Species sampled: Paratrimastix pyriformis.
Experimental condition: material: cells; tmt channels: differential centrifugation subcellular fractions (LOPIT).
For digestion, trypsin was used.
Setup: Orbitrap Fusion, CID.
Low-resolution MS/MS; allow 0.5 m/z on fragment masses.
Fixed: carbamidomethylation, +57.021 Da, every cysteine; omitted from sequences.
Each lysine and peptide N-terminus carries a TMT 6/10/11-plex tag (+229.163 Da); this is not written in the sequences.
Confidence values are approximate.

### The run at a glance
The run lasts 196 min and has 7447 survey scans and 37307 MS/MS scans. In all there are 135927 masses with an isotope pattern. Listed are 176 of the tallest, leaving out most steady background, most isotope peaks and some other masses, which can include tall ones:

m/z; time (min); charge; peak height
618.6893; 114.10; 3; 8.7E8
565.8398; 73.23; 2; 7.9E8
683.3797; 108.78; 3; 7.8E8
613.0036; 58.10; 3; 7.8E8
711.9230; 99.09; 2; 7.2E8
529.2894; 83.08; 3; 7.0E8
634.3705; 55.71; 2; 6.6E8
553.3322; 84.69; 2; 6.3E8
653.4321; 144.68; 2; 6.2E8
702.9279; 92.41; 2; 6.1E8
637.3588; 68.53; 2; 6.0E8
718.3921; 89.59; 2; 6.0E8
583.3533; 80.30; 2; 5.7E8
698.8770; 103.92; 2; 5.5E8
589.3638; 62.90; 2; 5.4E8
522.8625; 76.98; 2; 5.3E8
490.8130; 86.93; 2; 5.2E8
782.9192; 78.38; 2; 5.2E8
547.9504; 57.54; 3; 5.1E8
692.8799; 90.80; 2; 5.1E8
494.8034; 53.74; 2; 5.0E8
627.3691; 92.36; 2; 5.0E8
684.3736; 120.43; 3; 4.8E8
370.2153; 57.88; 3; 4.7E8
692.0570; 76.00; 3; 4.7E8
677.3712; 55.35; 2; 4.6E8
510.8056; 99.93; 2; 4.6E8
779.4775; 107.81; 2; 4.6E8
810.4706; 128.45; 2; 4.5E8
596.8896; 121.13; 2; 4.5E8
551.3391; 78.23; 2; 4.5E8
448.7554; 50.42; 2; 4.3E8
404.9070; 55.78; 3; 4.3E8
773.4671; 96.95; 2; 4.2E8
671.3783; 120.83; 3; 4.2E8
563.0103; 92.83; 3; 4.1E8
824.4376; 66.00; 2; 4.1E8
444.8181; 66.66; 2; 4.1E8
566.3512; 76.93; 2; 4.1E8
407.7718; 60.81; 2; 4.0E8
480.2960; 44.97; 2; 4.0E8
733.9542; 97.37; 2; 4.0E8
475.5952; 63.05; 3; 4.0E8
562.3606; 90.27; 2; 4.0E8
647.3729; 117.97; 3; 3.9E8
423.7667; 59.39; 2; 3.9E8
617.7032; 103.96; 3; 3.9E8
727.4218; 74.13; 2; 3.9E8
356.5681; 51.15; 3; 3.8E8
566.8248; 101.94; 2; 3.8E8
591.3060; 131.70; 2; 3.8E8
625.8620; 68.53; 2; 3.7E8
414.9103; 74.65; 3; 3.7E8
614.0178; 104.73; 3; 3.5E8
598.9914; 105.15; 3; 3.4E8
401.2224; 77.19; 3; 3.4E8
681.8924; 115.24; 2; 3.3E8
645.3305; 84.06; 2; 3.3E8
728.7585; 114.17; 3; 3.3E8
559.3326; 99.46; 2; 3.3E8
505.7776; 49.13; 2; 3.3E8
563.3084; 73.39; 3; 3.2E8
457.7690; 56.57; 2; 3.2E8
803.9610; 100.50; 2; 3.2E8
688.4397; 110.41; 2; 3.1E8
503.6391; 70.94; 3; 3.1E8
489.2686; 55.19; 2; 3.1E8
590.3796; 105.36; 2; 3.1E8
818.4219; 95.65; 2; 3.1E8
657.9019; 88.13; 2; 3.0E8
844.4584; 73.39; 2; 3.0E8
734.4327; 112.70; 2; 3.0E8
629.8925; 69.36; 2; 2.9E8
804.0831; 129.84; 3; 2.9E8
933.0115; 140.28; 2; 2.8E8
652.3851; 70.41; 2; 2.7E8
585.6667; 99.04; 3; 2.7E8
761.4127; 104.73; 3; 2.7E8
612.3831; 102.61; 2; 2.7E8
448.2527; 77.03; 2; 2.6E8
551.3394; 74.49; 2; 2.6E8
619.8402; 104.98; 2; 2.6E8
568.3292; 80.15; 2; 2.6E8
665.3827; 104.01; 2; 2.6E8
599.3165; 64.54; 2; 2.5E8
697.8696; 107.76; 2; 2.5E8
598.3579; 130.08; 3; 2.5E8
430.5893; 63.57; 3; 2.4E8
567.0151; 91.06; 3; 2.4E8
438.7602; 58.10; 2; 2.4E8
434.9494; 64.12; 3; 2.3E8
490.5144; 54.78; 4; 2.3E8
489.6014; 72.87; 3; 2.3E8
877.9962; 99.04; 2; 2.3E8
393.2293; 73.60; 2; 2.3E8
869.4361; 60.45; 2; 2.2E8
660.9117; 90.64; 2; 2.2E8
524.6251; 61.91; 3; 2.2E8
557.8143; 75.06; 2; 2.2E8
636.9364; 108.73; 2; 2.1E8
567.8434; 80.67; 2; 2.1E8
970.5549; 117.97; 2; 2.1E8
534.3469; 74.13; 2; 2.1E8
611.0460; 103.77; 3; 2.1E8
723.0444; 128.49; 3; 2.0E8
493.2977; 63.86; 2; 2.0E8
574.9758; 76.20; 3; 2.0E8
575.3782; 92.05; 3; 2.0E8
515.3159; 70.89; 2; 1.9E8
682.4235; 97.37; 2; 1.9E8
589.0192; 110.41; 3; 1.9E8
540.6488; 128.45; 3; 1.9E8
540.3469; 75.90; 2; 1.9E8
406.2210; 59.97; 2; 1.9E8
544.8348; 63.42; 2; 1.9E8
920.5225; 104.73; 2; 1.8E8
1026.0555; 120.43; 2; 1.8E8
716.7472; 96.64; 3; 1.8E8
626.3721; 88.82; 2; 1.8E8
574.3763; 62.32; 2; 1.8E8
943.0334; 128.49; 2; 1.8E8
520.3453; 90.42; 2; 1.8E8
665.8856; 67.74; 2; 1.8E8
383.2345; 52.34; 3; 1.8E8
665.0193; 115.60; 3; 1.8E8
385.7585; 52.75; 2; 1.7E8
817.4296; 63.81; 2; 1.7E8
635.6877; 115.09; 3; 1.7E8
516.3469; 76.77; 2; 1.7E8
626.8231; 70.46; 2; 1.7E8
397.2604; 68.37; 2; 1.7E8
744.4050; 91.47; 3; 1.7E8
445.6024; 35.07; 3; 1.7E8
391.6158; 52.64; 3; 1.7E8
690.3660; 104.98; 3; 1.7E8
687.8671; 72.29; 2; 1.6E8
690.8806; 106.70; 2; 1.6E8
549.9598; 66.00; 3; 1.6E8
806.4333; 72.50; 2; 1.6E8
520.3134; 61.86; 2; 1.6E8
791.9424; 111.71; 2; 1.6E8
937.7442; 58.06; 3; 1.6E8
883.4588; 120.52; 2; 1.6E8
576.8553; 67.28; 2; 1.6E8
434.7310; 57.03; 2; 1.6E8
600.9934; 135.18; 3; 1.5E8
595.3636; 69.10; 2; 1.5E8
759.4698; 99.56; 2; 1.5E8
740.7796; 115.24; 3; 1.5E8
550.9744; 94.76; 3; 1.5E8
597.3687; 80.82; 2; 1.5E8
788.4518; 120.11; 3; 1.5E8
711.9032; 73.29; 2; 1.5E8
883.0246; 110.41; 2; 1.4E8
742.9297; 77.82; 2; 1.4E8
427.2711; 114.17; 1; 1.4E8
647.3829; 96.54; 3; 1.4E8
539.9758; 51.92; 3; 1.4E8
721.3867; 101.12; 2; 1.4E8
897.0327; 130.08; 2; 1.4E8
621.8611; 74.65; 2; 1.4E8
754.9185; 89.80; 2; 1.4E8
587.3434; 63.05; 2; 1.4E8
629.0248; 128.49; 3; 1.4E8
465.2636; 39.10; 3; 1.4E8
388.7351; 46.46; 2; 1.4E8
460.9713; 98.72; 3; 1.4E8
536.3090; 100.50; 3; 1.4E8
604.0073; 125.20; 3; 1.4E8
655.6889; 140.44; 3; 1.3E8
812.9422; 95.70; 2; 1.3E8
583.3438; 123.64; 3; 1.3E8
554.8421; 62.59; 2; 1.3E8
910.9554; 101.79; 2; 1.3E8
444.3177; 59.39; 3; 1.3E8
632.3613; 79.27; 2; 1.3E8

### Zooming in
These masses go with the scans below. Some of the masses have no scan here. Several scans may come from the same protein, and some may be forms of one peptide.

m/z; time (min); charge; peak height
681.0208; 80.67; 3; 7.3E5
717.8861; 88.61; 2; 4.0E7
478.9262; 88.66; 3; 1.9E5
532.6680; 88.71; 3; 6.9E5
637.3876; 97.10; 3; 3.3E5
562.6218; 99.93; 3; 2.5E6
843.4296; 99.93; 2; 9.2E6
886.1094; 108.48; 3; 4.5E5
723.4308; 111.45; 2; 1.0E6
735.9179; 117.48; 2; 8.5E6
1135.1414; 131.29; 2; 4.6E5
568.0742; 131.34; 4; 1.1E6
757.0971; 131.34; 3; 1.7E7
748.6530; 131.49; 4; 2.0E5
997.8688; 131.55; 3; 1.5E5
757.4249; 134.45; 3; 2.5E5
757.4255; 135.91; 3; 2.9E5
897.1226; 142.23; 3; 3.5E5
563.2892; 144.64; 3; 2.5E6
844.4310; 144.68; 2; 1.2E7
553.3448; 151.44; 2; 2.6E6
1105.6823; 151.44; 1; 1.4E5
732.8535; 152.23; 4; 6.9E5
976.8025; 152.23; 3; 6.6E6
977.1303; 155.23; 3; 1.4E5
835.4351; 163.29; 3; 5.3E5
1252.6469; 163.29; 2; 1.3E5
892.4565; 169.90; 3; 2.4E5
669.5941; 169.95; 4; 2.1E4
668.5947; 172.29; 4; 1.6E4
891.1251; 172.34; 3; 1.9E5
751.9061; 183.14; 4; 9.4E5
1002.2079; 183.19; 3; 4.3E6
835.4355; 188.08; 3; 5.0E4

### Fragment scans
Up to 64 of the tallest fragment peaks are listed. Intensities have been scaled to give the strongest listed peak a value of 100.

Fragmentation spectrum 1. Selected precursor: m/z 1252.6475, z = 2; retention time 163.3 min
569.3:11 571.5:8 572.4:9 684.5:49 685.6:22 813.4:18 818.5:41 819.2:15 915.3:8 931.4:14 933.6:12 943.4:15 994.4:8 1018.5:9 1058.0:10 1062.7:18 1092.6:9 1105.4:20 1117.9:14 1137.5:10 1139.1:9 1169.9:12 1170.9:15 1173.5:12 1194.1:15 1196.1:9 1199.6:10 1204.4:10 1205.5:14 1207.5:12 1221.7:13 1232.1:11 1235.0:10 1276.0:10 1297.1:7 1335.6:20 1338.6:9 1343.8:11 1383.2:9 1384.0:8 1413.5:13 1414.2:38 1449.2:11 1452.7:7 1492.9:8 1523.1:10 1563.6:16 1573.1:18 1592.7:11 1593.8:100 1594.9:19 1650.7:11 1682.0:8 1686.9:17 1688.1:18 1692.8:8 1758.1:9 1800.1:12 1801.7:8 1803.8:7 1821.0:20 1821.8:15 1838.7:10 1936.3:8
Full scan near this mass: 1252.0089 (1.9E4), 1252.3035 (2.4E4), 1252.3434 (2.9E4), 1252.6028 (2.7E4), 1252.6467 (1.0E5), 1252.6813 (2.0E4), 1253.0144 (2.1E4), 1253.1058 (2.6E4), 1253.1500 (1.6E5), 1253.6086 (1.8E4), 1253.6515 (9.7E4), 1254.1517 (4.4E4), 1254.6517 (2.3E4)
Interpretation: ILIDEENLSWEDAWAITTR
Confidence in the match: 0.99
Competing matches: -
From: Alpha-1,4 glucan phosphorylase (PAPYR_3115, A0ABQ8UUU0)
Explained peaks: b3 at 569.3; b4 at 684.5; b4 M+1 at 685.6; b5 at 813.4; y7 at 818.5; y8 at 933.6; y9 at 1062.7; b8 at 1169.9; y11 at 1335.6; b12 at 1686.9; b12 M+1 at 1688.1; b13 at 1758.1; y15-NH3 at 1803.8; y15 at 1821.0; y15 M+1 at 1821.8

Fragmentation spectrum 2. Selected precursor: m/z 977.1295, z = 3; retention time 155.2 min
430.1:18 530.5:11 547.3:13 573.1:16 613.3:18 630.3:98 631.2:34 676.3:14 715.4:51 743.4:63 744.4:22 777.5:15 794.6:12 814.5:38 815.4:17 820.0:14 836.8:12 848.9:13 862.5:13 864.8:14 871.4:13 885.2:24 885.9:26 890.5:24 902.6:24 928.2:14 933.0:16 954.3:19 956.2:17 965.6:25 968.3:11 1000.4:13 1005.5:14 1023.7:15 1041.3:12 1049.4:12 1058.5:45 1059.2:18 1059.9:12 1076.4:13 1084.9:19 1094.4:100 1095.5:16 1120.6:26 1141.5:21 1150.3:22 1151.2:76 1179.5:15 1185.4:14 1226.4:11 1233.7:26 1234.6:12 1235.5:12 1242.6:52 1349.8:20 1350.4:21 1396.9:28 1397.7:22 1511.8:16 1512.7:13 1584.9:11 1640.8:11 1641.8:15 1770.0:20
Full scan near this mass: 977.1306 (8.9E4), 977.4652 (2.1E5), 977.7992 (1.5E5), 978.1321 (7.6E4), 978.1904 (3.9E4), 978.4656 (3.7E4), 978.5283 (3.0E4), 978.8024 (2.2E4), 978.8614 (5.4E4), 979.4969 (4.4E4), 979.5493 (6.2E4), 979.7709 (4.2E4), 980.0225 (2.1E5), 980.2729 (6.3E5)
Interpretation: ELGFTLDDLYDQ[Deamidated]ECDAALGNGGLGR
Confidence in the match: 0.90
Competing matches: -
From: Alpha-1,4 glucan phosphorylase (PAPYR_3115, A0ABQ8UUU0)
Explained peaks: y7-NH3 at 613.3; y7 at 630.3; y7 M+1 at 631.2; b4 at 676.3; y8 at 743.4; y8 M+1 at 744.4; b5 at 777.5; y9 at 814.5; y9 M+1 at 815.4; y16^2 at 848.9; a6 at 862.5; b6 at 890.5; b14^2 at 965.6; y11 at 1000.4; b7 at 1005.5; b16^2 at 1058.5; b17^2 at 1094.4; b8 at 1120.6; b19^2 at 1179.5; b9 at 1233.7; b9 M+1 at 1234.6; b23^2 at 1349.8; b10 at 1396.9; b10 M+1 at 1397.7; b11 at 1511.8; b11 M+1 at 1512.7; b12 at 1640.8

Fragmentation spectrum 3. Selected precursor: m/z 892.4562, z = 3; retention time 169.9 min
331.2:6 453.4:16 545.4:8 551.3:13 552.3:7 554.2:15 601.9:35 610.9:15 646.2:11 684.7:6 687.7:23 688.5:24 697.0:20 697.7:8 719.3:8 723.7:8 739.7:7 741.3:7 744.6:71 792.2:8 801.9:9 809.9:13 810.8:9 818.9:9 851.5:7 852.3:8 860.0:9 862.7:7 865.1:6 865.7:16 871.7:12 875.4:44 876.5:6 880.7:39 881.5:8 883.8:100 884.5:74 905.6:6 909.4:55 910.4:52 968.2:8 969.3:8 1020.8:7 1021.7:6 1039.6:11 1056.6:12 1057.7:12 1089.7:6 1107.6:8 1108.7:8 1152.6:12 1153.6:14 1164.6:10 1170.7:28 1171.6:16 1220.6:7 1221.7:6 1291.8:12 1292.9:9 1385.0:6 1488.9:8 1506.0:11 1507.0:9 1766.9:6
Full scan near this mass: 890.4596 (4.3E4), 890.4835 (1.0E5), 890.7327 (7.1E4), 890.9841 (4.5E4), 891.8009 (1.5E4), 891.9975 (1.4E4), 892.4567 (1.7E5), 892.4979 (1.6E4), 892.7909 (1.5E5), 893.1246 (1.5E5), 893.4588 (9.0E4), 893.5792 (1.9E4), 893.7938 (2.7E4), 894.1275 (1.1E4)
Interpretation: LAACFIDSLATLNM[Oxidation]PAW[Trp->Kynurenin]GYGVR
Confidence in the match: 0.90
Competing matches: -
From: Alpha-1,4 glucan phosphorylase (PAPYR_3115, A0ABQ8UUU0)
Explained peaks: y3 at 331.2; b6^2 at 453.4; y5 at 551.3; y5 M+1 at 552.3; b9^2 at 610.9; b11^2 at 697.0; y6 at 741.3; b12-H2O^2 at 744.6; b5 at 792.2; b14-H2O^2 at 875.4; b14^2 at 883.8; b6 at 905.6; y8 at 909.4; b16^2 at 968.2; b7 at 1020.8; y9-NH3 at 1039.6; y9 at 1056.6; b8-H2O at 1089.7; b8 at 1107.6; y10-H2O at 1152.6; y10-NH3 at 1153.6; y10 at 1170.7; y10 M+1 at 1171.6; b9 at 1220.6; b9 M+1 at 1221.7; b10 at 1291.8; b10 M+1 at 1292.9; b12 at 1506.0; b12 M+1 at 1507.0; b14 at 1766.9

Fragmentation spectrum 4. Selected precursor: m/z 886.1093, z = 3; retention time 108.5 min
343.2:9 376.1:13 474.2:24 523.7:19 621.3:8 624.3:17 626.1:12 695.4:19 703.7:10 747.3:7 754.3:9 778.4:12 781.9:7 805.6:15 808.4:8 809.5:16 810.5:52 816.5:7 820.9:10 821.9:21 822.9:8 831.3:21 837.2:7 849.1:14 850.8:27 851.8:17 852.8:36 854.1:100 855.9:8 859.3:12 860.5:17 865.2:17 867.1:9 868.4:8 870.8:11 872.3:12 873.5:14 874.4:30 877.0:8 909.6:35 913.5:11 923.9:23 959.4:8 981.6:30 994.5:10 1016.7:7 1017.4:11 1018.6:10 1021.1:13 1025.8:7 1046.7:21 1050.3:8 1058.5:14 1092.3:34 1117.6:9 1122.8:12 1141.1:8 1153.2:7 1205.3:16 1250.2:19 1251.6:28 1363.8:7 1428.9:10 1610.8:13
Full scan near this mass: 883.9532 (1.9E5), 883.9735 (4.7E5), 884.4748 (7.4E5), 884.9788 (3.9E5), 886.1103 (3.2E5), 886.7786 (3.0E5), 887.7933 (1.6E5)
Interpretation: EDFPLYQECQAHVDATFK
Confidence in the match: 0.99
Competing matches: -
From: Alpha-1,4 glucan phosphorylase (PAPYR_3115, A0ABQ8UUU0)
Explained peaks: y1 at 376.1; b2 at 474.2; b3 at 621.3; y3 at 624.3; y4 at 695.4; y10^2 at 703.7; y5 at 810.5; b5 at 831.3; b12^2 at 874.4; y6 at 909.6; y13^2 at 913.5; b13^2 at 923.9; b14^2 at 981.6; b6 at 994.5; b15^2 at 1017.4; y15^2 at 1018.6; y7 at 1046.7; b16-H2O^2 at 1058.5; y16^2 at 1092.3; y8 at 1117.6; b8 at 1251.6; b11 at 1610.8

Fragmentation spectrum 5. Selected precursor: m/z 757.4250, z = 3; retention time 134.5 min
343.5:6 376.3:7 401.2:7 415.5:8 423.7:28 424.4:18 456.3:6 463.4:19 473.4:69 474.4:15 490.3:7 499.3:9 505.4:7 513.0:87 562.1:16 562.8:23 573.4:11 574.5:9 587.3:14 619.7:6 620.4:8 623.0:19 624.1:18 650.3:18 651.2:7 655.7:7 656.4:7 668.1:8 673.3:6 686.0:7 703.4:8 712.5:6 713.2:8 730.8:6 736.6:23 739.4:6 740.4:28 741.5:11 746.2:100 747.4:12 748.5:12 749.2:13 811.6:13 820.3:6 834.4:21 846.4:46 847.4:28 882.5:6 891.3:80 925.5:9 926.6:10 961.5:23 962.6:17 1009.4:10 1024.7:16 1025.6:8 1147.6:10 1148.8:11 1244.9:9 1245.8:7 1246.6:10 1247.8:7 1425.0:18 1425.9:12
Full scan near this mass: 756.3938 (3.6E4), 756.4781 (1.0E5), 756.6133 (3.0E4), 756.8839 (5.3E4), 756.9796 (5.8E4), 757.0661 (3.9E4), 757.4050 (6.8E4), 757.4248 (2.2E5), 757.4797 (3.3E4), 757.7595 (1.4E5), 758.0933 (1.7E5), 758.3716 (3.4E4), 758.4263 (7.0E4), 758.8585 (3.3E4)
Interpretation: LINAVANVVN[Deamidated]ADPVCNK
Confidence in the match: 0.95
Competing matches: -
From: Alpha-1,4 glucan phosphorylase (PAPYR_3115, A0ABQ8UUU0)
Explained peaks: y1 at 376.3; y5^2 at 423.7; b2 at 456.3; b7^2 at 463.4; y2-NH3 at 473.4; y2-NH3 M+1 at 474.4; y2 at 490.3; b8^2 at 513.0; b9^2 at 562.8; b10^2 at 619.7; y3 at 650.3; y3 M+1 at 651.2; y10^2 at 673.3; a5 at 712.5; b12^2 at 713.2; b5 at 740.4; b5 M+1 at 741.5; y4 at 749.2; b6 at 811.6; y5 at 846.4; y5 M+1 at 847.4; b15^2 at 891.3; b7 at 925.5; y6 at 961.5; y6 M+1 at 962.6; b8 at 1024.7; b8 M+1 at 1025.6; y8 at 1147.6; y9 at 1246.6; y9 M+1 at 1247.8; b12 at 1425.0; b12 M+1 at 1425.9

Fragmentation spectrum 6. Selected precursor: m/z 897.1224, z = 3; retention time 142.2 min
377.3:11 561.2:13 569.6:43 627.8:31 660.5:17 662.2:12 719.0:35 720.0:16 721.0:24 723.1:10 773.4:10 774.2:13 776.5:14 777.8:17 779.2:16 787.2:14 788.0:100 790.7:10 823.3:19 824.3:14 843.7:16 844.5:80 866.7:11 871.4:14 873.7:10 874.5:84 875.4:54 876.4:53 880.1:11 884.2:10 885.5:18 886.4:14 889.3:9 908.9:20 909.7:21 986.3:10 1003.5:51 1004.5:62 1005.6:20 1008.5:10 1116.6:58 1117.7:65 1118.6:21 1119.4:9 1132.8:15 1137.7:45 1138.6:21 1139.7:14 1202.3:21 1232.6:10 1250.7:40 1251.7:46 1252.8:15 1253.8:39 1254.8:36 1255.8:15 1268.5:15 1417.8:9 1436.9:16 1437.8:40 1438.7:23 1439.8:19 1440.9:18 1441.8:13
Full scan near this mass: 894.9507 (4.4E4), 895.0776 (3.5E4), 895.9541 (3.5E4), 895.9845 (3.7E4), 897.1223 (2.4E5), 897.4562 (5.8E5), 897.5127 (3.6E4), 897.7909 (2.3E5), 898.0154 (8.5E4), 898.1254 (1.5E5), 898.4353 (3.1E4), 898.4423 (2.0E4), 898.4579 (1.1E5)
Interpretation: SITEYANEIWHLEPSECILR
Confidence in the match: 0.99
Competing matches: -
From: Alpha-1,4 glucan phosphorylase (PAPYR_3115, A0ABQ8UUU0)
Explained peaks: b4 at 660.5; b10^2 at 719.0; y7 at 874.5; y7 M+1 at 875.4; y8 at 1003.5; b7 at 1008.5; y9 at 1116.6; b8 at 1137.7; b8 M+1 at 1138.6; b9 at 1250.7; y10 at 1253.8; y10 M+1 at 1254.8; b10 at 1436.9

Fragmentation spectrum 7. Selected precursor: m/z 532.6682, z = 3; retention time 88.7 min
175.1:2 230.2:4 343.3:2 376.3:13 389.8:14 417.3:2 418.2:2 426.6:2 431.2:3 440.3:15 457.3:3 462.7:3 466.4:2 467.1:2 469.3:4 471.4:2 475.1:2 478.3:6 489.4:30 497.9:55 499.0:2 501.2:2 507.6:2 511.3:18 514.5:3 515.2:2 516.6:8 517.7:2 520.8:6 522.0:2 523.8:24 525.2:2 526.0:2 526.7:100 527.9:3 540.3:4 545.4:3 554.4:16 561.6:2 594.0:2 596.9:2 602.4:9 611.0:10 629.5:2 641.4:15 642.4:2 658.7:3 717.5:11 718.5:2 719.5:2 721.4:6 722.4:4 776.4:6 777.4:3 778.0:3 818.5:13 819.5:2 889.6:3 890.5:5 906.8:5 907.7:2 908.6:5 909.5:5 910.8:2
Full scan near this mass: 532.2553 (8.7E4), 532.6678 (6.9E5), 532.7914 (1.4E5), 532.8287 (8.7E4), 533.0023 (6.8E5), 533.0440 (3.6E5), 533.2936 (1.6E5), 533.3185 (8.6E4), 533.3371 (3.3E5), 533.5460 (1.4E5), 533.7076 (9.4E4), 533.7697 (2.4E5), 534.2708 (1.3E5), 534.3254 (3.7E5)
Interpretation: GVAALHTDILK
Confidence in the match: 0.99
Competing matches: -
From: Alpha-1,4 glucan phosphorylase (PAPYR_3115, A0ABQ8UUU0)
Explained peaks: y1 at 376.3; b6^2 at 389.8; b7^2 at 440.3; b3 at 457.3; y2-H2O at 471.4; y6^2 at 478.3; y2 at 489.4; b8^2 at 497.9; prec-H2O^3 at 526.7; b9^2 at 554.4; y3 at 602.4; b10^2 at 611.0; b5 at 641.4; b5 M+1 at 642.4; y4 at 717.5; y4 M+1 at 718.5; y5 at 818.5; y5 M+1 at 819.5

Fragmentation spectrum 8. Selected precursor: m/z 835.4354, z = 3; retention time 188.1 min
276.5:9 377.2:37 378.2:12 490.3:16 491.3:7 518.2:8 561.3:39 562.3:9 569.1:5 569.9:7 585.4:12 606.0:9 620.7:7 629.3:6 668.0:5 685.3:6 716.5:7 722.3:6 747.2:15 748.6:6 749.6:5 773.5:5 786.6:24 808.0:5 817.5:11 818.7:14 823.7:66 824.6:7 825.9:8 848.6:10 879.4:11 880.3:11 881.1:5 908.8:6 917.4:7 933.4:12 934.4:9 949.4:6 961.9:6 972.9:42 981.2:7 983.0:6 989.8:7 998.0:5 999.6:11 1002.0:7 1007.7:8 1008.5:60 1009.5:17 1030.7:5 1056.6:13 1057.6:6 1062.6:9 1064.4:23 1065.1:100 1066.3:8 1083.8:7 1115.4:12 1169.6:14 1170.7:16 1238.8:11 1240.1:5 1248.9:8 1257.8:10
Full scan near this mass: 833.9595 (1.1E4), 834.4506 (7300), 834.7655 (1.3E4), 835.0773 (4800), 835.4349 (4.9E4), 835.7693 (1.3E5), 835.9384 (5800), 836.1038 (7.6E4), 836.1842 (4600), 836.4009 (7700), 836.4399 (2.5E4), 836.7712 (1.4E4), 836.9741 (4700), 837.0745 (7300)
Same neutral mass as scan 1, at another charge, but 25 min later. Recurring here: scan 1's b8, y8 and y9.
Interpretation: ILIDEENLSWEDAWAITTR
Confidence in the match: 0.99
Competing matches: -
From: Alpha-1,4 glucan phosphorylase (PAPYR_3115, A0ABQ8UUU0)
Explained peaks: y3 at 377.2; y3 M+1 at 378.2; y4 at 490.3; y4 M+1 at 491.3; y5 at 561.3; y5 M+1 at 562.3; b8^2 at 585.4; b11^2 at 786.6; b13^2 at 879.4; y8 at 933.4; b14^2 at 972.9; b15^2 at 1008.5; b7 at 1056.6; b7 M+1 at 1057.6; y9 at 1062.6; b16^2 at 1064.4; b17^2 at 1115.4; b8 at 1169.6

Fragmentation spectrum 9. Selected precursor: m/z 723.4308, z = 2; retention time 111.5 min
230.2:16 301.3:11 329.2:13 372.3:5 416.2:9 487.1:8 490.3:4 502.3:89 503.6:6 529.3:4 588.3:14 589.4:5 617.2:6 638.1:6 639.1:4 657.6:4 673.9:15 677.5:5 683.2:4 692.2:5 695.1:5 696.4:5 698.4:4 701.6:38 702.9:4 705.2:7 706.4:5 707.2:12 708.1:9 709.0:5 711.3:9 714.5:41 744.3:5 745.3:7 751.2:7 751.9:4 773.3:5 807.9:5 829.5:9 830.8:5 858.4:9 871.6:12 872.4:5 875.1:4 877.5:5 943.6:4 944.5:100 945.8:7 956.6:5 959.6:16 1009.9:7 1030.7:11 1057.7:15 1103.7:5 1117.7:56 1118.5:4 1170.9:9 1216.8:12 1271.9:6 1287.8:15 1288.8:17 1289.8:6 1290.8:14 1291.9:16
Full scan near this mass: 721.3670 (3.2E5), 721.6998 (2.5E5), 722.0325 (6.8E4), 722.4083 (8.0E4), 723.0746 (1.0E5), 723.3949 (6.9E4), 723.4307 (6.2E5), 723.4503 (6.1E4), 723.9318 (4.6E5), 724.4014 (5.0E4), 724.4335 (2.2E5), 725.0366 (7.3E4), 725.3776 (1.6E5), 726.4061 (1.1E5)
Interpretation: VSATIQDIITR
Confidence in the match: 0.99
Competing matches: -
From: Alpha-1,4 glucan phosphorylase (PAPYR_3115, A0ABQ8UUU0)
Explained peaks: a1 at 301.3; b1 at 329.2; y3-NH3 at 372.3; b2 at 416.2; y4 at 502.3; b4 at 588.3; b4 M+1 at 589.4; b5 at 701.6; prec-H2O^2 at 714.5; b6 at 829.5; y7 at 858.4; b7 at 944.5; y8 at 959.6; y9 at 1030.7; b8 at 1057.7; y10 at 1117.7; y10 M+1 at 1118.5; b10 at 1271.9

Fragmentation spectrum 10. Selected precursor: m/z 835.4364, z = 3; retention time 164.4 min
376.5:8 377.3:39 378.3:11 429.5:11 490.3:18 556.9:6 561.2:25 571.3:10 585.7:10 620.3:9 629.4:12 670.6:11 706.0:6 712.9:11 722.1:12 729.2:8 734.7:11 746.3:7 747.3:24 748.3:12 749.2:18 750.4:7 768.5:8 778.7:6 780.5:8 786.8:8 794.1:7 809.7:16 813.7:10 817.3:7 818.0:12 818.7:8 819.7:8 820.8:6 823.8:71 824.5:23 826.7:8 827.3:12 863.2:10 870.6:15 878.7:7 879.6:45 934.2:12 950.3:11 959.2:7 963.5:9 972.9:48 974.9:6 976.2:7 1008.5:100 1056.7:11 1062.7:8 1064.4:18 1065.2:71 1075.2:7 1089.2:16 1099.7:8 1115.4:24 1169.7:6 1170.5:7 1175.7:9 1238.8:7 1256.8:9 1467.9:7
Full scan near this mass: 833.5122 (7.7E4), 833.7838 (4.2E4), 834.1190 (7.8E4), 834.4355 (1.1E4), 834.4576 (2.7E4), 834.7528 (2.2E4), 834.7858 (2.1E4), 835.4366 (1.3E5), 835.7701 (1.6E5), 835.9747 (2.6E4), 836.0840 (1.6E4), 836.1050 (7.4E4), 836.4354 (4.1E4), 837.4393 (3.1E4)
The same precursor as scan 8, but 24 min earlier. Recurring here: scan 8's b13^2, b14^2, b16^2, b17^2, y3, y4, y5 and y9.
Interpretation: ILIDEENLSWEDAWAITTR
Confidence in the match: 0.90
Competing matches: -
From: Alpha-1,4 glucan phosphorylase (PAPYR_3115, A0ABQ8UUU0)
Explained peaks: y3 at 377.3; y3 M+1 at 378.3; y4 at 490.3; y5 at 561.2; b10-H2O^2 at 712.9; b10^2 at 722.1; y6 at 747.3; y6 M+1 at 748.3; b11^2 at 786.8; b13-H2O^2 at 870.6; b13^2 at 879.6; b14-H2O^2 at 963.5; b14^2 at 972.9; b7 at 1056.7; y9 at 1062.7; b16^2 at 1064.4; b17^2 at 1115.4; b8 at 1169.7; b9 at 1256.8

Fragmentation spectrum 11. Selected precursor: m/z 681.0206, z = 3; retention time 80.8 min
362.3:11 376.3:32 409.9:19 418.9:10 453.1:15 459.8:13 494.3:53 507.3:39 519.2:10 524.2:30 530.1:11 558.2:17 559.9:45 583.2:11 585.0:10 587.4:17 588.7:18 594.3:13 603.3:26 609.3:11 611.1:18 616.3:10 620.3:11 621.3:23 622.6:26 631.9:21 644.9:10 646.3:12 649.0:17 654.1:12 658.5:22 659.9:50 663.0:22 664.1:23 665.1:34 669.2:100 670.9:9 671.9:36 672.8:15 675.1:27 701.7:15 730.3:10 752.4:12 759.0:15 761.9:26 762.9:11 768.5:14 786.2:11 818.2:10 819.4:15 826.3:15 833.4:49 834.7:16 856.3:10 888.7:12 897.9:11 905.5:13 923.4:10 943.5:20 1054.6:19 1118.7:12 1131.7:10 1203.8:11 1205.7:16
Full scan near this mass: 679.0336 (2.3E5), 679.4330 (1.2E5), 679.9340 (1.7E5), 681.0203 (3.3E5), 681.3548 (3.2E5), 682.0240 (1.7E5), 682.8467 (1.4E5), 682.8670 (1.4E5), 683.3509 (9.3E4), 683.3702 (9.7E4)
Interpretation: QISTAGMEASGTGNMK
Confidence in the match: 0.99
Competing matches: -
From: Alpha-1,4 glucan phosphorylase (PAPYR_3115, A0ABQ8UUU0)
Explained peaks: y1 at 376.3; y6^2 at 418.9; y2 at 507.3; b8^2 at 524.2; b3 at 558.2; b9^2 at 559.9; b10^2 or y3-H2O at 603.3; y3 at 621.3; b11^2 at 631.9; prec-H2O^3 at 675.1; b5 at 730.3; y14^2 at 786.2; y6-NH3 at 819.4; b15^2 at 833.4; y7-H2O at 905.5; y7 at 923.4; b9 at 1118.7; b10 at 1205.7

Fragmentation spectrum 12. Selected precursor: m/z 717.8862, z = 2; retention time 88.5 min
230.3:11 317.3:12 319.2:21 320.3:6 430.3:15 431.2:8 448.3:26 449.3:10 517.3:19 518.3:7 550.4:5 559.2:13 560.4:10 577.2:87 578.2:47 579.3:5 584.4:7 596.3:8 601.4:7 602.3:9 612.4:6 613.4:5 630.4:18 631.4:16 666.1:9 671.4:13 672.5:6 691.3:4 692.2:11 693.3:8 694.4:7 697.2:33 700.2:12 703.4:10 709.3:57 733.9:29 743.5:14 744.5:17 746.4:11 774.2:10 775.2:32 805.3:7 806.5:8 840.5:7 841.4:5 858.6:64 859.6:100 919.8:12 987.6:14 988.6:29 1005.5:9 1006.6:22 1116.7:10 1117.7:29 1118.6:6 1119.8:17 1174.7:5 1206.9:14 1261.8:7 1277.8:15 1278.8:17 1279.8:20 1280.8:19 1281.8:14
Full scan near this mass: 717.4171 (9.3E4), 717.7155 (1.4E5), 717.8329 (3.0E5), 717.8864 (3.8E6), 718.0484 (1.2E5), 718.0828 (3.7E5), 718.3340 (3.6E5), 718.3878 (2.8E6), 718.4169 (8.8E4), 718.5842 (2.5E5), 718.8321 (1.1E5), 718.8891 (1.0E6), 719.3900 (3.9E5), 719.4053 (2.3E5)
Interpretation: SLSLIDEEGSR
Confidence in the match: 0.99
Competing matches: -
From: Alpha-1,4 glucan phosphorylase (PAPYR_3115, A0ABQ8UUU0)
Explained peaks: b1 at 317.3; y3 at 319.2; b2 at 430.3; y4 at 448.3; y4 M+1 at 449.3; b3 at 517.3; b3 M+1 at 518.3; y5-H2O at 559.2; y5 at 577.2; a4 at 602.3; b4-H2O at 612.4; b4 at 630.4; y6 at 692.2; prec-H2O^2 at 709.3; b5 at 743.5; y7 at 805.3; b6-H2O at 840.5; b6 at 858.6; b7 at 987.6; y9 at 1005.5; b8 at 1116.7

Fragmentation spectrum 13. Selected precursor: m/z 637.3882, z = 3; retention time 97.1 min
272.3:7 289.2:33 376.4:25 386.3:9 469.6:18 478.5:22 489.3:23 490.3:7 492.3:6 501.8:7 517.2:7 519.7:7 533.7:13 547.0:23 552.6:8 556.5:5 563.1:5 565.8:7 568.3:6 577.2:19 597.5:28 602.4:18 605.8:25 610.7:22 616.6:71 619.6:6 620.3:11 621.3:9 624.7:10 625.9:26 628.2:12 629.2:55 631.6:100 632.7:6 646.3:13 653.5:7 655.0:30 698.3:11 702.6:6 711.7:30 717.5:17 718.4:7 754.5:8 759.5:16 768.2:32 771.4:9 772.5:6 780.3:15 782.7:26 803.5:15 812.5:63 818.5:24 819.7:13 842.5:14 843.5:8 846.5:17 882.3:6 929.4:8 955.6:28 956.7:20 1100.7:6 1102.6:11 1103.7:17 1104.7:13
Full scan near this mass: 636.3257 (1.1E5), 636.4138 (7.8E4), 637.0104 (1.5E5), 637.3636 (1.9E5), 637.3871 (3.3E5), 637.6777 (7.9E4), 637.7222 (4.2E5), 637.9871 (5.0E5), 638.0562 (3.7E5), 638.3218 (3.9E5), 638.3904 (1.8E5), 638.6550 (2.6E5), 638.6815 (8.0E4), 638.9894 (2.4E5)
Relative to scan 7, this peptide measures about 314.16 Da heavier. The peaks in common include scan 7's y1, y2, y3, y4 and y5. Moved by the same mass, divided by the ion's charge: scan 7's b3 to 771.4 (b6 here), b6^2 to 547.0 (b9^2 here), b7^2 to 597.5 (b10^2 here), b8^2 to 655.0 (b11^2 here), b9^2 to 711.7 (b12^2 here).
Interpretation: TVNGVAALHTDILK
Confidence in the match: 0.99
Competing matches: -
From: Alpha-1,4 glucan phosphorylase (PAPYR_3115, A0ABQ8UUU0)
Explained peaks: y1 at 376.4; b8^2 or y6^2 at 478.5; y2 at 489.3; y2 M+1 at 490.3; b9^2 at 547.0; b10^2 at 597.5; y3 at 602.4; y9^2 at 605.8; prec-H2O^3 at 631.6; b11^2 at 655.0; b12^2 at 711.7; y4 at 717.5; y4 M+1 at 718.4; b6-NH3 at 754.5; b13^2 at 768.2; b6 at 771.4; y5 at 818.5; y5 M+1 at 819.7; b7 at 842.5; b7 M+1 at 843.5; y6 or b8 at 955.6

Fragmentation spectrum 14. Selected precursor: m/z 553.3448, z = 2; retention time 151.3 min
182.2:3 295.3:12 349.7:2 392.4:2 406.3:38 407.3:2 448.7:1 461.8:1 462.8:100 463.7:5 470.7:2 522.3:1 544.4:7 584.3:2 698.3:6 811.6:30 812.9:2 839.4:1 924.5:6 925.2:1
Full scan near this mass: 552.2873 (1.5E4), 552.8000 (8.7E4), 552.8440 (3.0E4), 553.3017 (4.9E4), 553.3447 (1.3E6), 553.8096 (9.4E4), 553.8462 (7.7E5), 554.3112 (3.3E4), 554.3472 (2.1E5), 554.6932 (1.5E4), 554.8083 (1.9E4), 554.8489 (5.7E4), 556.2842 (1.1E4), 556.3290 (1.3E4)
Interpretation: QLLNILY
Confidence in the match: 0.99
Competing matches: -
From: Alpha-1,4 glucan phosphorylase (PAPYR_3115, A0ABQ8UUU0)
Explained peaks: y1 at 182.2; y2 at 295.3; prec-H2O^2 at 544.4; b3 at 584.3; b4 at 698.3; b5 at 811.6; b6 at 924.5

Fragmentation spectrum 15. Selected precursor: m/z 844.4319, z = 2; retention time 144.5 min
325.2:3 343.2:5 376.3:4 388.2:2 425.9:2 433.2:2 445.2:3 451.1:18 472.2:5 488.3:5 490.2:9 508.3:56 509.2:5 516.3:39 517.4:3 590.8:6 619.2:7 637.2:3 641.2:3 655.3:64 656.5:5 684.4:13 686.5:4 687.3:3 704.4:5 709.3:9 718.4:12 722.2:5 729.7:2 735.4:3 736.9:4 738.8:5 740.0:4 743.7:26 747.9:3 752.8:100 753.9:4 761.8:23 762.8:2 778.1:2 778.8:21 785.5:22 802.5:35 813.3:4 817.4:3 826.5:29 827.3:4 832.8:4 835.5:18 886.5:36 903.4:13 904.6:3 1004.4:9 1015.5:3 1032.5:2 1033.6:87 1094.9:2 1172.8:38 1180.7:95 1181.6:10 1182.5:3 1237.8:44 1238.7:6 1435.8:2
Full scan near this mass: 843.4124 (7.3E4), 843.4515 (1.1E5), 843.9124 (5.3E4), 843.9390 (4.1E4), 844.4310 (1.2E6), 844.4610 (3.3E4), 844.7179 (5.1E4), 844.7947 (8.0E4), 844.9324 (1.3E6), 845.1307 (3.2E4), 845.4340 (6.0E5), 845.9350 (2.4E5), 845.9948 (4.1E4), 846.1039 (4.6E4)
Interpretation: ASGAPATTFFGPTSF
Confidence in the match: 0.99
Competing matches: -
From: Alpha-1,4 glucan phosphorylase (PAPYR_3115, A0ABQ8UUU0)
Explained peaks: b2 at 388.2; y4-H2O at 433.2; b3 at 445.2; y4 at 451.1; a4 at 488.3; y5-H2O at 490.2; y5 at 508.3; y5 M+1 at 509.2; b4 at 516.3; b4 M+1 at 517.4; y6-H2O at 637.2; y6 at 655.3; b6 at 684.4; b7 at 785.5; y7 at 802.5; prec-H2O^2 at 835.5; b8 at 886.5; y8 at 903.4; y9 at 1004.4; b9-H2O at 1015.5; b9 at 1033.6; y11 at 1172.8; b10 at 1180.7; b10 M+1 at 1181.6; b11 at 1237.8; b11 M+1 at 1238.7; b13 at 1435.8

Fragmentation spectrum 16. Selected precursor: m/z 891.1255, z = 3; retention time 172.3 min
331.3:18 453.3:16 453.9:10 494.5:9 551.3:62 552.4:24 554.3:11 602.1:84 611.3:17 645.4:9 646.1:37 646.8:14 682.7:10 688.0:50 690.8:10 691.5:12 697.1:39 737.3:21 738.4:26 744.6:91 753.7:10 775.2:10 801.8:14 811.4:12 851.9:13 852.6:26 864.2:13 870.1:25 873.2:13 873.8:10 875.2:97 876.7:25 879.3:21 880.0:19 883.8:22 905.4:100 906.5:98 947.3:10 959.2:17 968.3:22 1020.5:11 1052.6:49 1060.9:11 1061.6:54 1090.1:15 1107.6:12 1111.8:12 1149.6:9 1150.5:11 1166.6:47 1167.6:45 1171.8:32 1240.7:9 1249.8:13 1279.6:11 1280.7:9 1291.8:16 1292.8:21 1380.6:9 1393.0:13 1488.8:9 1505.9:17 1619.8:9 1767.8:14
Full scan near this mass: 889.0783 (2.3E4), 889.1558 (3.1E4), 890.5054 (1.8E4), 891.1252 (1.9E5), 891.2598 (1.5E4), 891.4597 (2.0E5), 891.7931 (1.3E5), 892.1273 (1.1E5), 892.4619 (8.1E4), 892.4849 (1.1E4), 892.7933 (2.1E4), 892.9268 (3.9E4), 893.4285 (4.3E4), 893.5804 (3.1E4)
Relative to scan 3, the neutral mass is about 3.99 Da lighter. Shared peaks include scan 3's b7, b8, b10, b11^2, b12, b16^2, y3 and y5. Shifted by that mass: scan 3's y6 to 737.3, y9 to 1052.6, y10 to 1166.6.
Interpretation: LAACFIDSLATLNM[Oxidation]PAWGYGVR
Confidence in the match: 0.99
Competing matches: -
From: Alpha-1,4 glucan phosphorylase (PAPYR_3115, A0ABQ8UUU0)
Explained peaks: y3 at 331.3; y8^2 or b6^2 at 453.3; y4 at 494.5; y5 at 551.3; y5 M+1 at 552.4; b4 at 645.4; b11-H2O^2 at 688.0; y12^2 at 690.8; b11^2 at 697.1; y6 at 737.3; b12-H2O^2 at 744.6; b12^2 at 753.7; b14-H2O^2 or y16-H2O^2 at 875.2; y16^2 or b14^2 at 883.8; y8 or b6 at 905.4; b16-H2O^2 at 959.2; b16^2 at 968.3; b7 at 1020.5; y9 at 1052.6; b17^2 at 1060.9; b8 at 1107.6; y10-NH3 at 1149.6; y10 at 1166.6; y11 at 1279.6; y11 M+1 at 1280.7; b10 at 1291.8; y12 at 1380.6; b12 at 1505.9; b13 at 1619.8

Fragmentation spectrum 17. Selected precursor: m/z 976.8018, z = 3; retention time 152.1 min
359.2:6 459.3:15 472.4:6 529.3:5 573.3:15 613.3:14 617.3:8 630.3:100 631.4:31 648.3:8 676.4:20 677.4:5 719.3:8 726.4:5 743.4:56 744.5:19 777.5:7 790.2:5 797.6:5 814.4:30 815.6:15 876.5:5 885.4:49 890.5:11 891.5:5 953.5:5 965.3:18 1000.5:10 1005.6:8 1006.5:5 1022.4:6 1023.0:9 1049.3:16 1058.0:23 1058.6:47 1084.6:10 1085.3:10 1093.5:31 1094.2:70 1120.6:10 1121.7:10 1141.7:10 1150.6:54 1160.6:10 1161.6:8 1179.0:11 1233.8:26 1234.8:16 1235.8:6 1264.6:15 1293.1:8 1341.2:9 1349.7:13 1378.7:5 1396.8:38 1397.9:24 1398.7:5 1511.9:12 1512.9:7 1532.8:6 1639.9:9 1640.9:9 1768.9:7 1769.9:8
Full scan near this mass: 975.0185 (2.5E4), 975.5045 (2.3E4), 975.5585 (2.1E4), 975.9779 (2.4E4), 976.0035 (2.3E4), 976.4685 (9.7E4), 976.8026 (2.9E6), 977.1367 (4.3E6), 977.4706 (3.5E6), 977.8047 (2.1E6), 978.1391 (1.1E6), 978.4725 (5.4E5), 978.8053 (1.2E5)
Compared with scan 2, this peptide measures about 0.98 Da lighter. Recurring here: scan 2's b8, b10, b14^2, b19^2, y7, y8, y9 and y11.
Interpretation: ELGFTLDDLYDQECDAALGNGGLGR
Confidence in the match: 0.99
Competing matches: -
From: Alpha-1,4 glucan phosphorylase (PAPYR_3115, A0ABQ8UUU0)
Explained peaks: b1 at 359.2; y5 at 459.3; b2 at 472.4; b3 at 529.3; y6 at 573.3; y7-NH3 at 613.3; b9^2 at 617.3; y7 at 630.3; y7 M+1 at 631.4; a4 at 648.3; b4 at 676.4; b4 M+1 at 677.4; y8-NH3 at 726.4; y8 at 743.4; y8 M+1 at 744.5; b5 at 777.5; y9 at 814.4; y9 M+1 at 815.6; y10 at 885.4; b6 at 890.5; b6 M+1 at 891.5; y18-H2O^2 at 953.5; b14^2 at 965.3; y11 at 1000.5; b7 at 1005.6; b7 M+1 at 1006.5; b15^2 at 1022.4; b16^2 at 1058.0; b17-H2O^2 at 1084.6; b17^2 at 1093.5; b8 at 1120.6; y12 at 1160.6; y12 M+1 at 1161.6; b19^2 at 1179.0; b10-H2O at 1378.7; b10 at 1396.8; b10 M+1 at 1397.9; y15 at 1532.8; b12 at 1639.9; b12 M+1 at 1640.9; b13 at 1768.9; b13 M+1 at 1769.9

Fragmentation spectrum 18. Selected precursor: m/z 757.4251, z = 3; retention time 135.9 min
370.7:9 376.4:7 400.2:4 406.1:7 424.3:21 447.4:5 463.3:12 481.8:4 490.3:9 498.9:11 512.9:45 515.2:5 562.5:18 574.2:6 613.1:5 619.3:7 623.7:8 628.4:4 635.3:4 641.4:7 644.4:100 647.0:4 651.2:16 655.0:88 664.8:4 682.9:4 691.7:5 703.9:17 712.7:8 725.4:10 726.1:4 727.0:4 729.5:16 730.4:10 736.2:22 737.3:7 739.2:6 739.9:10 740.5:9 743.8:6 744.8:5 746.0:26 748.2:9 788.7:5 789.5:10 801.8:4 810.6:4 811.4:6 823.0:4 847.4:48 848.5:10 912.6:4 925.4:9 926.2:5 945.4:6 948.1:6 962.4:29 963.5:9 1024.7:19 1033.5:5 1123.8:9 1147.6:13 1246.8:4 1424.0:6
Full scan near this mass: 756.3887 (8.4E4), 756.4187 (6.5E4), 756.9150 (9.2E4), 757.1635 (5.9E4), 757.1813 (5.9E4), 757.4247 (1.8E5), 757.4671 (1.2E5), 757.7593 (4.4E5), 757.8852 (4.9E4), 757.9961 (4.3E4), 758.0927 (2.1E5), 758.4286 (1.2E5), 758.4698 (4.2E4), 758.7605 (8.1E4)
Same precursor as scan 5. A modification may sit on another residue here, which would move the fragments between the two sites. Recurring here: that scan's b7, b7^2, b8, b8^2, b9^2, b10^2, y1 and y8.
Interpretation: LINAVANVVNADPVCN[Deamidated]K
Confidence in the match: 0.98
Competing matches: -
From: Alpha-1,4 glucan phosphorylase (PAPYR_3115, A0ABQ8UUU0)
Explained peaks: b5^2 at 370.7; y1 at 376.4; y5^2 at 424.3; b7^2 at 463.3; y6^2 at 481.8; b8^2 at 512.9; b9^2 at 562.5; y8^2 at 574.2; b10^2 at 619.3; y9^2 at 623.7; b4 at 641.4; y3 at 651.2; b11^2 at 655.0; b5 at 740.5; b14^2 at 810.6; b6 at 811.4; y5 at 847.4; y5 M+1 at 848.5; b7 at 925.4; b7 M+1 at 926.2; y6-NH3 at 945.4; b16^2 at 948.1; y6 at 962.4; y6 M+1 at 963.5; b8 at 1024.7; y7 at 1033.5; b9 at 1123.8; y8 at 1147.6; b12 at 1424.0

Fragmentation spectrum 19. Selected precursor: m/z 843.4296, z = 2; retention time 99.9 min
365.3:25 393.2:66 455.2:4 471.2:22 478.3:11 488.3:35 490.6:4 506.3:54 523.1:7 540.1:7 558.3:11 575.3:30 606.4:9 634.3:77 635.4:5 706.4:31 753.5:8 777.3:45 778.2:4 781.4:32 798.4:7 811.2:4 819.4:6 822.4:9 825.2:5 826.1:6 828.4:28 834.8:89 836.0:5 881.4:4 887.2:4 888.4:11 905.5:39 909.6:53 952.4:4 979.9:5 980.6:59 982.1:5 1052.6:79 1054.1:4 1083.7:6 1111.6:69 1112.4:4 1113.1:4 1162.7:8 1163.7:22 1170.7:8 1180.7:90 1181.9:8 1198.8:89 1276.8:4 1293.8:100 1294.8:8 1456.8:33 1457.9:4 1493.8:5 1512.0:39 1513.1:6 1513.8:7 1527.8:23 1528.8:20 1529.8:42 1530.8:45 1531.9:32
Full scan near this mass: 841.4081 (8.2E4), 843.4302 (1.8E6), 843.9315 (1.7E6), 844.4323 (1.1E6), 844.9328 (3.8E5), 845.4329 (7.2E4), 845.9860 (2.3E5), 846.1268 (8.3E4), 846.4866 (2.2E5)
Interpretation: YLQFQAMSPSER
Confidence in the match: 0.99
Competing matches: -
From: Alpha-1,4 glucan phosphorylase (PAPYR_3115, A0ABQ8UUU0)
Explained peaks: a1 at 365.3; b1 at 393.2; y4-NH3 at 471.2; a2 at 478.3; y4 at 488.3; b2 at 506.3; y5-NH3 at 558.3; y5 at 575.3; a3 at 606.4; b3 at 634.3; b3 M+1 at 635.4; y6 at 706.4; a4 at 753.5; y7 at 777.3; y7 M+1 at 778.2; b4 at 781.4; prec-H2O^2 at 834.8; a5 at 881.4; y8-NH3 at 888.4; y8 at 905.5; b5 at 909.6; b6 at 980.6; y9 at 1052.6; a7 at 1083.7; b7 at 1111.6; y10-H2O at 1162.7; y10-NH3 at 1163.7; a8 at 1170.7; y10 at 1180.7; y10 M+1 at 1181.9; b8 at 1198.8; y11-NH3 at 1276.8; y11 at 1293.8; y11 M+1 at 1294.8; b11-H2O at 1493.8; b11 at 1512.0; b11 M+1 at 1513.1

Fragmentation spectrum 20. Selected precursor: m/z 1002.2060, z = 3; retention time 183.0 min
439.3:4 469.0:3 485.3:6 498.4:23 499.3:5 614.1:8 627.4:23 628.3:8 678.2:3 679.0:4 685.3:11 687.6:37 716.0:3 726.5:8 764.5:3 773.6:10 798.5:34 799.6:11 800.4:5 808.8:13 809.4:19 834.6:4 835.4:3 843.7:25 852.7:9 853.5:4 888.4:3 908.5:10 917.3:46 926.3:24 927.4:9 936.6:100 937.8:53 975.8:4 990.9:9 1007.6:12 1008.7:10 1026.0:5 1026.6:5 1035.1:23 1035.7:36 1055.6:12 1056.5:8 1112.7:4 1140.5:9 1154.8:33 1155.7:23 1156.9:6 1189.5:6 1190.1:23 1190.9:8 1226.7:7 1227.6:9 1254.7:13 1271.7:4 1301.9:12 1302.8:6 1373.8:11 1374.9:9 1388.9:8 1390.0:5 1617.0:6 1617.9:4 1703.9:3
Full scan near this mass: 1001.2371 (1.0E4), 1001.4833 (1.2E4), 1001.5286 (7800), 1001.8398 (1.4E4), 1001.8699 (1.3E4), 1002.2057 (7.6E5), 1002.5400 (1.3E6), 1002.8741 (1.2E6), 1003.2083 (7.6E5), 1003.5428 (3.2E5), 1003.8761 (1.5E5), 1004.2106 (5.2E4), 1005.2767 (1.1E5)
Interpretation: AAIEAIQEGNFGDASFFAPIVEPLLR
Confidence in the match: 0.99
Competing matches: -
From: Alpha-1,4 glucan phosphorylase (PAPYR_3115, A0ABQ8UUU0)
Explained peaks: y8^2 at 469.0; b3 at 485.3; y4 at 498.4; y4 M+1 at 499.3; b10^2 or b4 at 614.1; y5 at 627.4; y5 M+1 at 628.3; b5 at 685.3; b11^2 at 687.6; y6 at 726.5; b13-H2O^2 at 764.5; b13^2 at 773.6; b6 at 798.5; b6 M+1 at 799.6; b14^2 at 808.8; b15-H2O^2 at 843.7; b15^2 at 852.7; b7-H2O at 908.5; b16-H2O^2 at 917.3; b16^2 or b7 at 926.3; y8 at 936.6; y8 M+1 at 937.8; y18^2 at 975.8; y9 at 1007.6; b18-H2O^2 at 1026.0; b18^2 at 1035.1; b8 at 1055.6; b8 M+1 at 1056.5; b9 at 1112.7; b20^2 at 1140.5; y10 at 1154.8; y10 M+1 at 1155.7; b21^2 at 1189.5; b10 at 1226.7; y11 at 1301.9; b11 at 1373.8; b11 M+1 at 1374.9; y12 at 1388.9; y12 M+1 at 1390.0; b14 at 1617.0; b14 M+1 at 1617.9; b15 at 1703.9

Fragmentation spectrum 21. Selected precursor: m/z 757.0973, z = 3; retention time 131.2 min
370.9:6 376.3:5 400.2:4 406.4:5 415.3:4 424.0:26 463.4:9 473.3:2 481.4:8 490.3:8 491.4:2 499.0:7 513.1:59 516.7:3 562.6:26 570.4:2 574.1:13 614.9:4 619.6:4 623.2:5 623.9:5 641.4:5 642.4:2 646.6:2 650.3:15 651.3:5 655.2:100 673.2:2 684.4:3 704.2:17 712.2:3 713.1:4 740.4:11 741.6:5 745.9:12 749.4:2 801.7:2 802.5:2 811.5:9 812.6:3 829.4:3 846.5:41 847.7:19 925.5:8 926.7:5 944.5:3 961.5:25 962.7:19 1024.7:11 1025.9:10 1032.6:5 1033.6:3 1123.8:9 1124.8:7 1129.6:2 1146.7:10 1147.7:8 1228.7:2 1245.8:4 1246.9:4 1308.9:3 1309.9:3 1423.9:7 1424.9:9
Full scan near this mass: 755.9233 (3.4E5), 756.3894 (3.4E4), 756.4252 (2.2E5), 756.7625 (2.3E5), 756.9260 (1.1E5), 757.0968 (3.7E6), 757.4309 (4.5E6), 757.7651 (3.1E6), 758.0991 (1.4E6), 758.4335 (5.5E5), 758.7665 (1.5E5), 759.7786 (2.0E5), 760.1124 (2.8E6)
Compared with scan 5, the neutral mass is about 0.98 Da lighter. Recurring here: that scan's b10^2, y1, y2, y3, y4, y5, y5^2 and y6.
Interpretation: LINAVANVVNADPVCNK
Confidence in the match: 0.99
Competing matches: -
From: Alpha-1,4 glucan phosphorylase (PAPYR_3115, A0ABQ8UUU0)
Explained peaks: y1 at 376.3; y5^2 at 424.0; b7^2 at 463.4; y2-NH3 at 473.3; y6^2 at 481.4; y2 at 490.3; y2 M+1 at 491.4; b8^2 at 513.1; b9^2 at 562.6; b3 at 570.4; y8^2 at 574.1; b10^2 at 619.6; b4 at 641.4; b4 M+1 at 642.4; y3 at 650.3; y3 M+1 at 651.3; b11^2 at 655.2; b5 at 740.4; y4 at 749.4; b6 at 811.5; b6 M+1 at 812.6; y5 at 846.5; y5 M+1 at 847.7; b7 at 925.5; b7 M+1 at 926.7; y6-NH3 at 944.5; y6 at 961.5; y6 M+1 at 962.7; b8 at 1024.7; y7 at 1032.6; y7 M+1 at 1033.6; b9 at 1123.8; b9 M+1 at 1124.8; y8 at 1146.7; y8 M+1 at 1147.7; y9-NH3 at 1228.7; y9 at 1245.8; b11 at 1308.9; b11 M+1 at 1309.9; b12 at 1423.9

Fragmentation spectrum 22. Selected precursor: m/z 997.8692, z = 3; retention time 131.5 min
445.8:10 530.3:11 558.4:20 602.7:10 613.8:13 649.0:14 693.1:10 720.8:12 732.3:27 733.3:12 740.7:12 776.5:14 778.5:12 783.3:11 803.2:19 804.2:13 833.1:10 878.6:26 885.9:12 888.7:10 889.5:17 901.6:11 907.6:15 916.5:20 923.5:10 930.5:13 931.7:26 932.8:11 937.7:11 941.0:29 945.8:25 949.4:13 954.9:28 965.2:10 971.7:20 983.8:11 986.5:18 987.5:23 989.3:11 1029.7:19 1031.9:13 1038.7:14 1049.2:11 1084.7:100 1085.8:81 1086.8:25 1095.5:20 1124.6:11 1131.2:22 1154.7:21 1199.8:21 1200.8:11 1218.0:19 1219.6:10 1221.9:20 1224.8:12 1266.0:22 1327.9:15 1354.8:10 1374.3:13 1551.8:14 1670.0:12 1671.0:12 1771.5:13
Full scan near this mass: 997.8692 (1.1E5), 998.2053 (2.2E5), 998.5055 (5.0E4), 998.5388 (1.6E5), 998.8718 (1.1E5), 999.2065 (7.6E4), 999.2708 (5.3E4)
Interpretation: SQLPQFVGIQLNDTHPALASPELMR
Confidence in the match: 0.99
Competing matches: -
From: Alpha-1,4 glucan phosphorylase (PAPYR_3115, A0ABQ8UUU0)
Explained peaks: y4-H2O or a3 at 530.3; b3 at 558.4; y6 at 732.3; y6 M+1 at 733.3; y14^2 at 776.5; y15^2 at 833.1; y8 at 916.5; b6 at 930.5; b15^2 at 954.9; y9 at 987.5; b7 at 1029.7; y19^2 at 1031.9; b17^2 at 1038.7; y10 at 1084.7; y10 M+1 at 1085.8; b18^2 at 1095.5; b9 at 1199.8; b9 M+1 at 1200.8; y22^2 at 1218.0; y11 at 1221.9; b10 at 1327.9; y14 at 1551.8; b13 at 1670.0; b13 M+1 at 1671.0

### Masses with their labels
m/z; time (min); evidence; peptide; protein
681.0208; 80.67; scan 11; QISTAGMEASGTGNMK; Alpha-1,4 glucan phosphorylase (A0ABQ8UUU0)
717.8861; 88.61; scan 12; SLSLIDEEGSR; Alpha-1,4 glucan phosphorylase (A0ABQ8UUU0)
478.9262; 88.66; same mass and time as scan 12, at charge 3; SLSLIDEEGSR; Alpha-1,4 glucan phosphorylase (A0ABQ8UUU0)
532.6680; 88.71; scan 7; GVAALHTDILK; Alpha-1,4 glucan phosphorylase (A0ABQ8UUU0)
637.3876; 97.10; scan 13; TVNGVAALHTDILK; Alpha-1,4 glucan phosphorylase (A0ABQ8UUU0)
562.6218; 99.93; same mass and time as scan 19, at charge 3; YLQFQAMSPSER; Alpha-1,4 glucan phosphorylase (A0ABQ8UUU0)
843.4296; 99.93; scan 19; YLQFQAMSPSER; Alpha-1,4 glucan phosphorylase (A0ABQ8UUU0)
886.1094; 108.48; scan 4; EDFPLYQECQAHVDATFK; Alpha-1,4 glucan phosphorylase (A0ABQ8UUU0)
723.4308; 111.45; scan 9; VSATIQDIITR; Alpha-1,4 glucan phosphorylase (A0ABQ8UUU0)
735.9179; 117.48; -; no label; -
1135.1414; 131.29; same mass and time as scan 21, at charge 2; LINAVANVVNADPVCNK; Alpha-1,4 glucan phosphorylase (A0ABQ8UUU0)
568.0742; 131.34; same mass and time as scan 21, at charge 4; LINAVANVVNADPVCNK; Alpha-1,4 glucan phosphorylase (A0ABQ8UUU0)
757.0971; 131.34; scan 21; LINAVANVVNADPVCNK; Alpha-1,4 glucan phosphorylase (A0ABQ8UUU0)
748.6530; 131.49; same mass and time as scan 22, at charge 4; SQLPQFVGIQLNDTHPALASPELMR; Alpha-1,4 glucan phosphorylase (A0ABQ8UUU0)
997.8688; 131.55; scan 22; SQLPQFVGIQLNDTHPALASPELMR; Alpha-1,4 glucan phosphorylase (A0ABQ8UUU0)
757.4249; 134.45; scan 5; LINAVANVVN[Deamidated]ADPVCNK; Alpha-1,4 glucan phosphorylase (A0ABQ8UUU0)
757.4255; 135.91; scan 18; LINAVANVVNADPVCN[Deamidated]K; Alpha-1,4 glucan phosphorylase (A0ABQ8UUU0)
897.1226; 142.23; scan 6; SITEYANEIWHLEPSECILR; Alpha-1,4 glucan phosphorylase (A0ABQ8UUU0)
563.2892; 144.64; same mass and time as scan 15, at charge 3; ASGAPATTFFGPTSF; Alpha-1,4 glucan phosphorylase (A0ABQ8UUU0)
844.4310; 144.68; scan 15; ASGAPATTFFGPTSF; Alpha-1,4 glucan phosphorylase (A0ABQ8UUU0)
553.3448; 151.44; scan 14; QLLNILY; Alpha-1,4 glucan phosphorylase (A0ABQ8UUU0)
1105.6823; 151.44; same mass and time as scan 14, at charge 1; QLLNILY; Alpha-1,4 glucan phosphorylase (A0ABQ8UUU0)
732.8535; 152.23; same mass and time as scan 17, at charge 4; ELGFTLDDLYDQECDAALGNGGLGR; Alpha-1,4 glucan phosphorylase (A0ABQ8UUU0)
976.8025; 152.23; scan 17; ELGFTLDDLYDQECDAALGNGGLGR; Alpha-1,4 glucan phosphorylase (A0ABQ8UUU0)
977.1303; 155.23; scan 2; ELGFTLDDLYDQ[Deamidated]ECDAALGNGGLGR; Alpha-1,4 glucan phosphorylase (A0ABQ8UUU0)
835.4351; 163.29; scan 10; ILIDEENLSWEDAWAITTR; Alpha-1,4 glucan phosphorylase (A0ABQ8UUU0)
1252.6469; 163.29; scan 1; ILIDEENLSWEDAWAITTR; Alpha-1,4 glucan phosphorylase (A0ABQ8UUU0)
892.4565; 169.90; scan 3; LAACFIDSLATLNM[Oxidation]PAW[Trp->Kynurenin]GYGVR; Alpha-1,4 glucan phosphorylase (A0ABQ8UUU0)
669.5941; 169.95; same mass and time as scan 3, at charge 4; LAACFIDSLATLNM[Oxidation]PAW[Trp->Kynurenin]GYGVR; Alpha-1,4 glucan phosphorylase (A0ABQ8UUU0)
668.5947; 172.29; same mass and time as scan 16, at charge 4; LAACFIDSLATLNM[Oxidation]PAWGYGVR; Alpha-1,4 glucan phosphorylase (A0ABQ8UUU0)
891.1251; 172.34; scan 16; LAACFIDSLATLNM[Oxidation]PAWGYGVR; Alpha-1,4 glucan phosphorylase (A0ABQ8UUU0)
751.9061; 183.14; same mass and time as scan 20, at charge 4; AAIEAIQEGNFGDASFFAPIVEPLLR; Alpha-1,4 glucan phosphorylase (A0ABQ8UUU0)
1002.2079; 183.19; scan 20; AAIEAIQEGNFGDASFFAPIVEPLLR; Alpha-1,4 glucan phosphorylase (A0ABQ8UUU0)
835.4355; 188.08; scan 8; ILIDEENLSWEDAWAITTR; Alpha-1,4 glucan phosphorylase (A0ABQ8UUU0)

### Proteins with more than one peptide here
- Scans 1, 2, 3, 4, 5, 6, 7, 8, 9, 10, 11, 12, 13, 14, 15, 16, 17, 18, 19, 20, 21 and 22: 16 peptides of Alpha-1,4 glucan phosphorylase (PAPYR_3115, A0ABQ8UUU0). These scans cover residues 168-214, 360-370, 379-422, 480-490, 504-517, 631-637, 642-653, 680-696, 723-738, 778-803, 814-831, 855-874 and 877-891 of its 891 residues.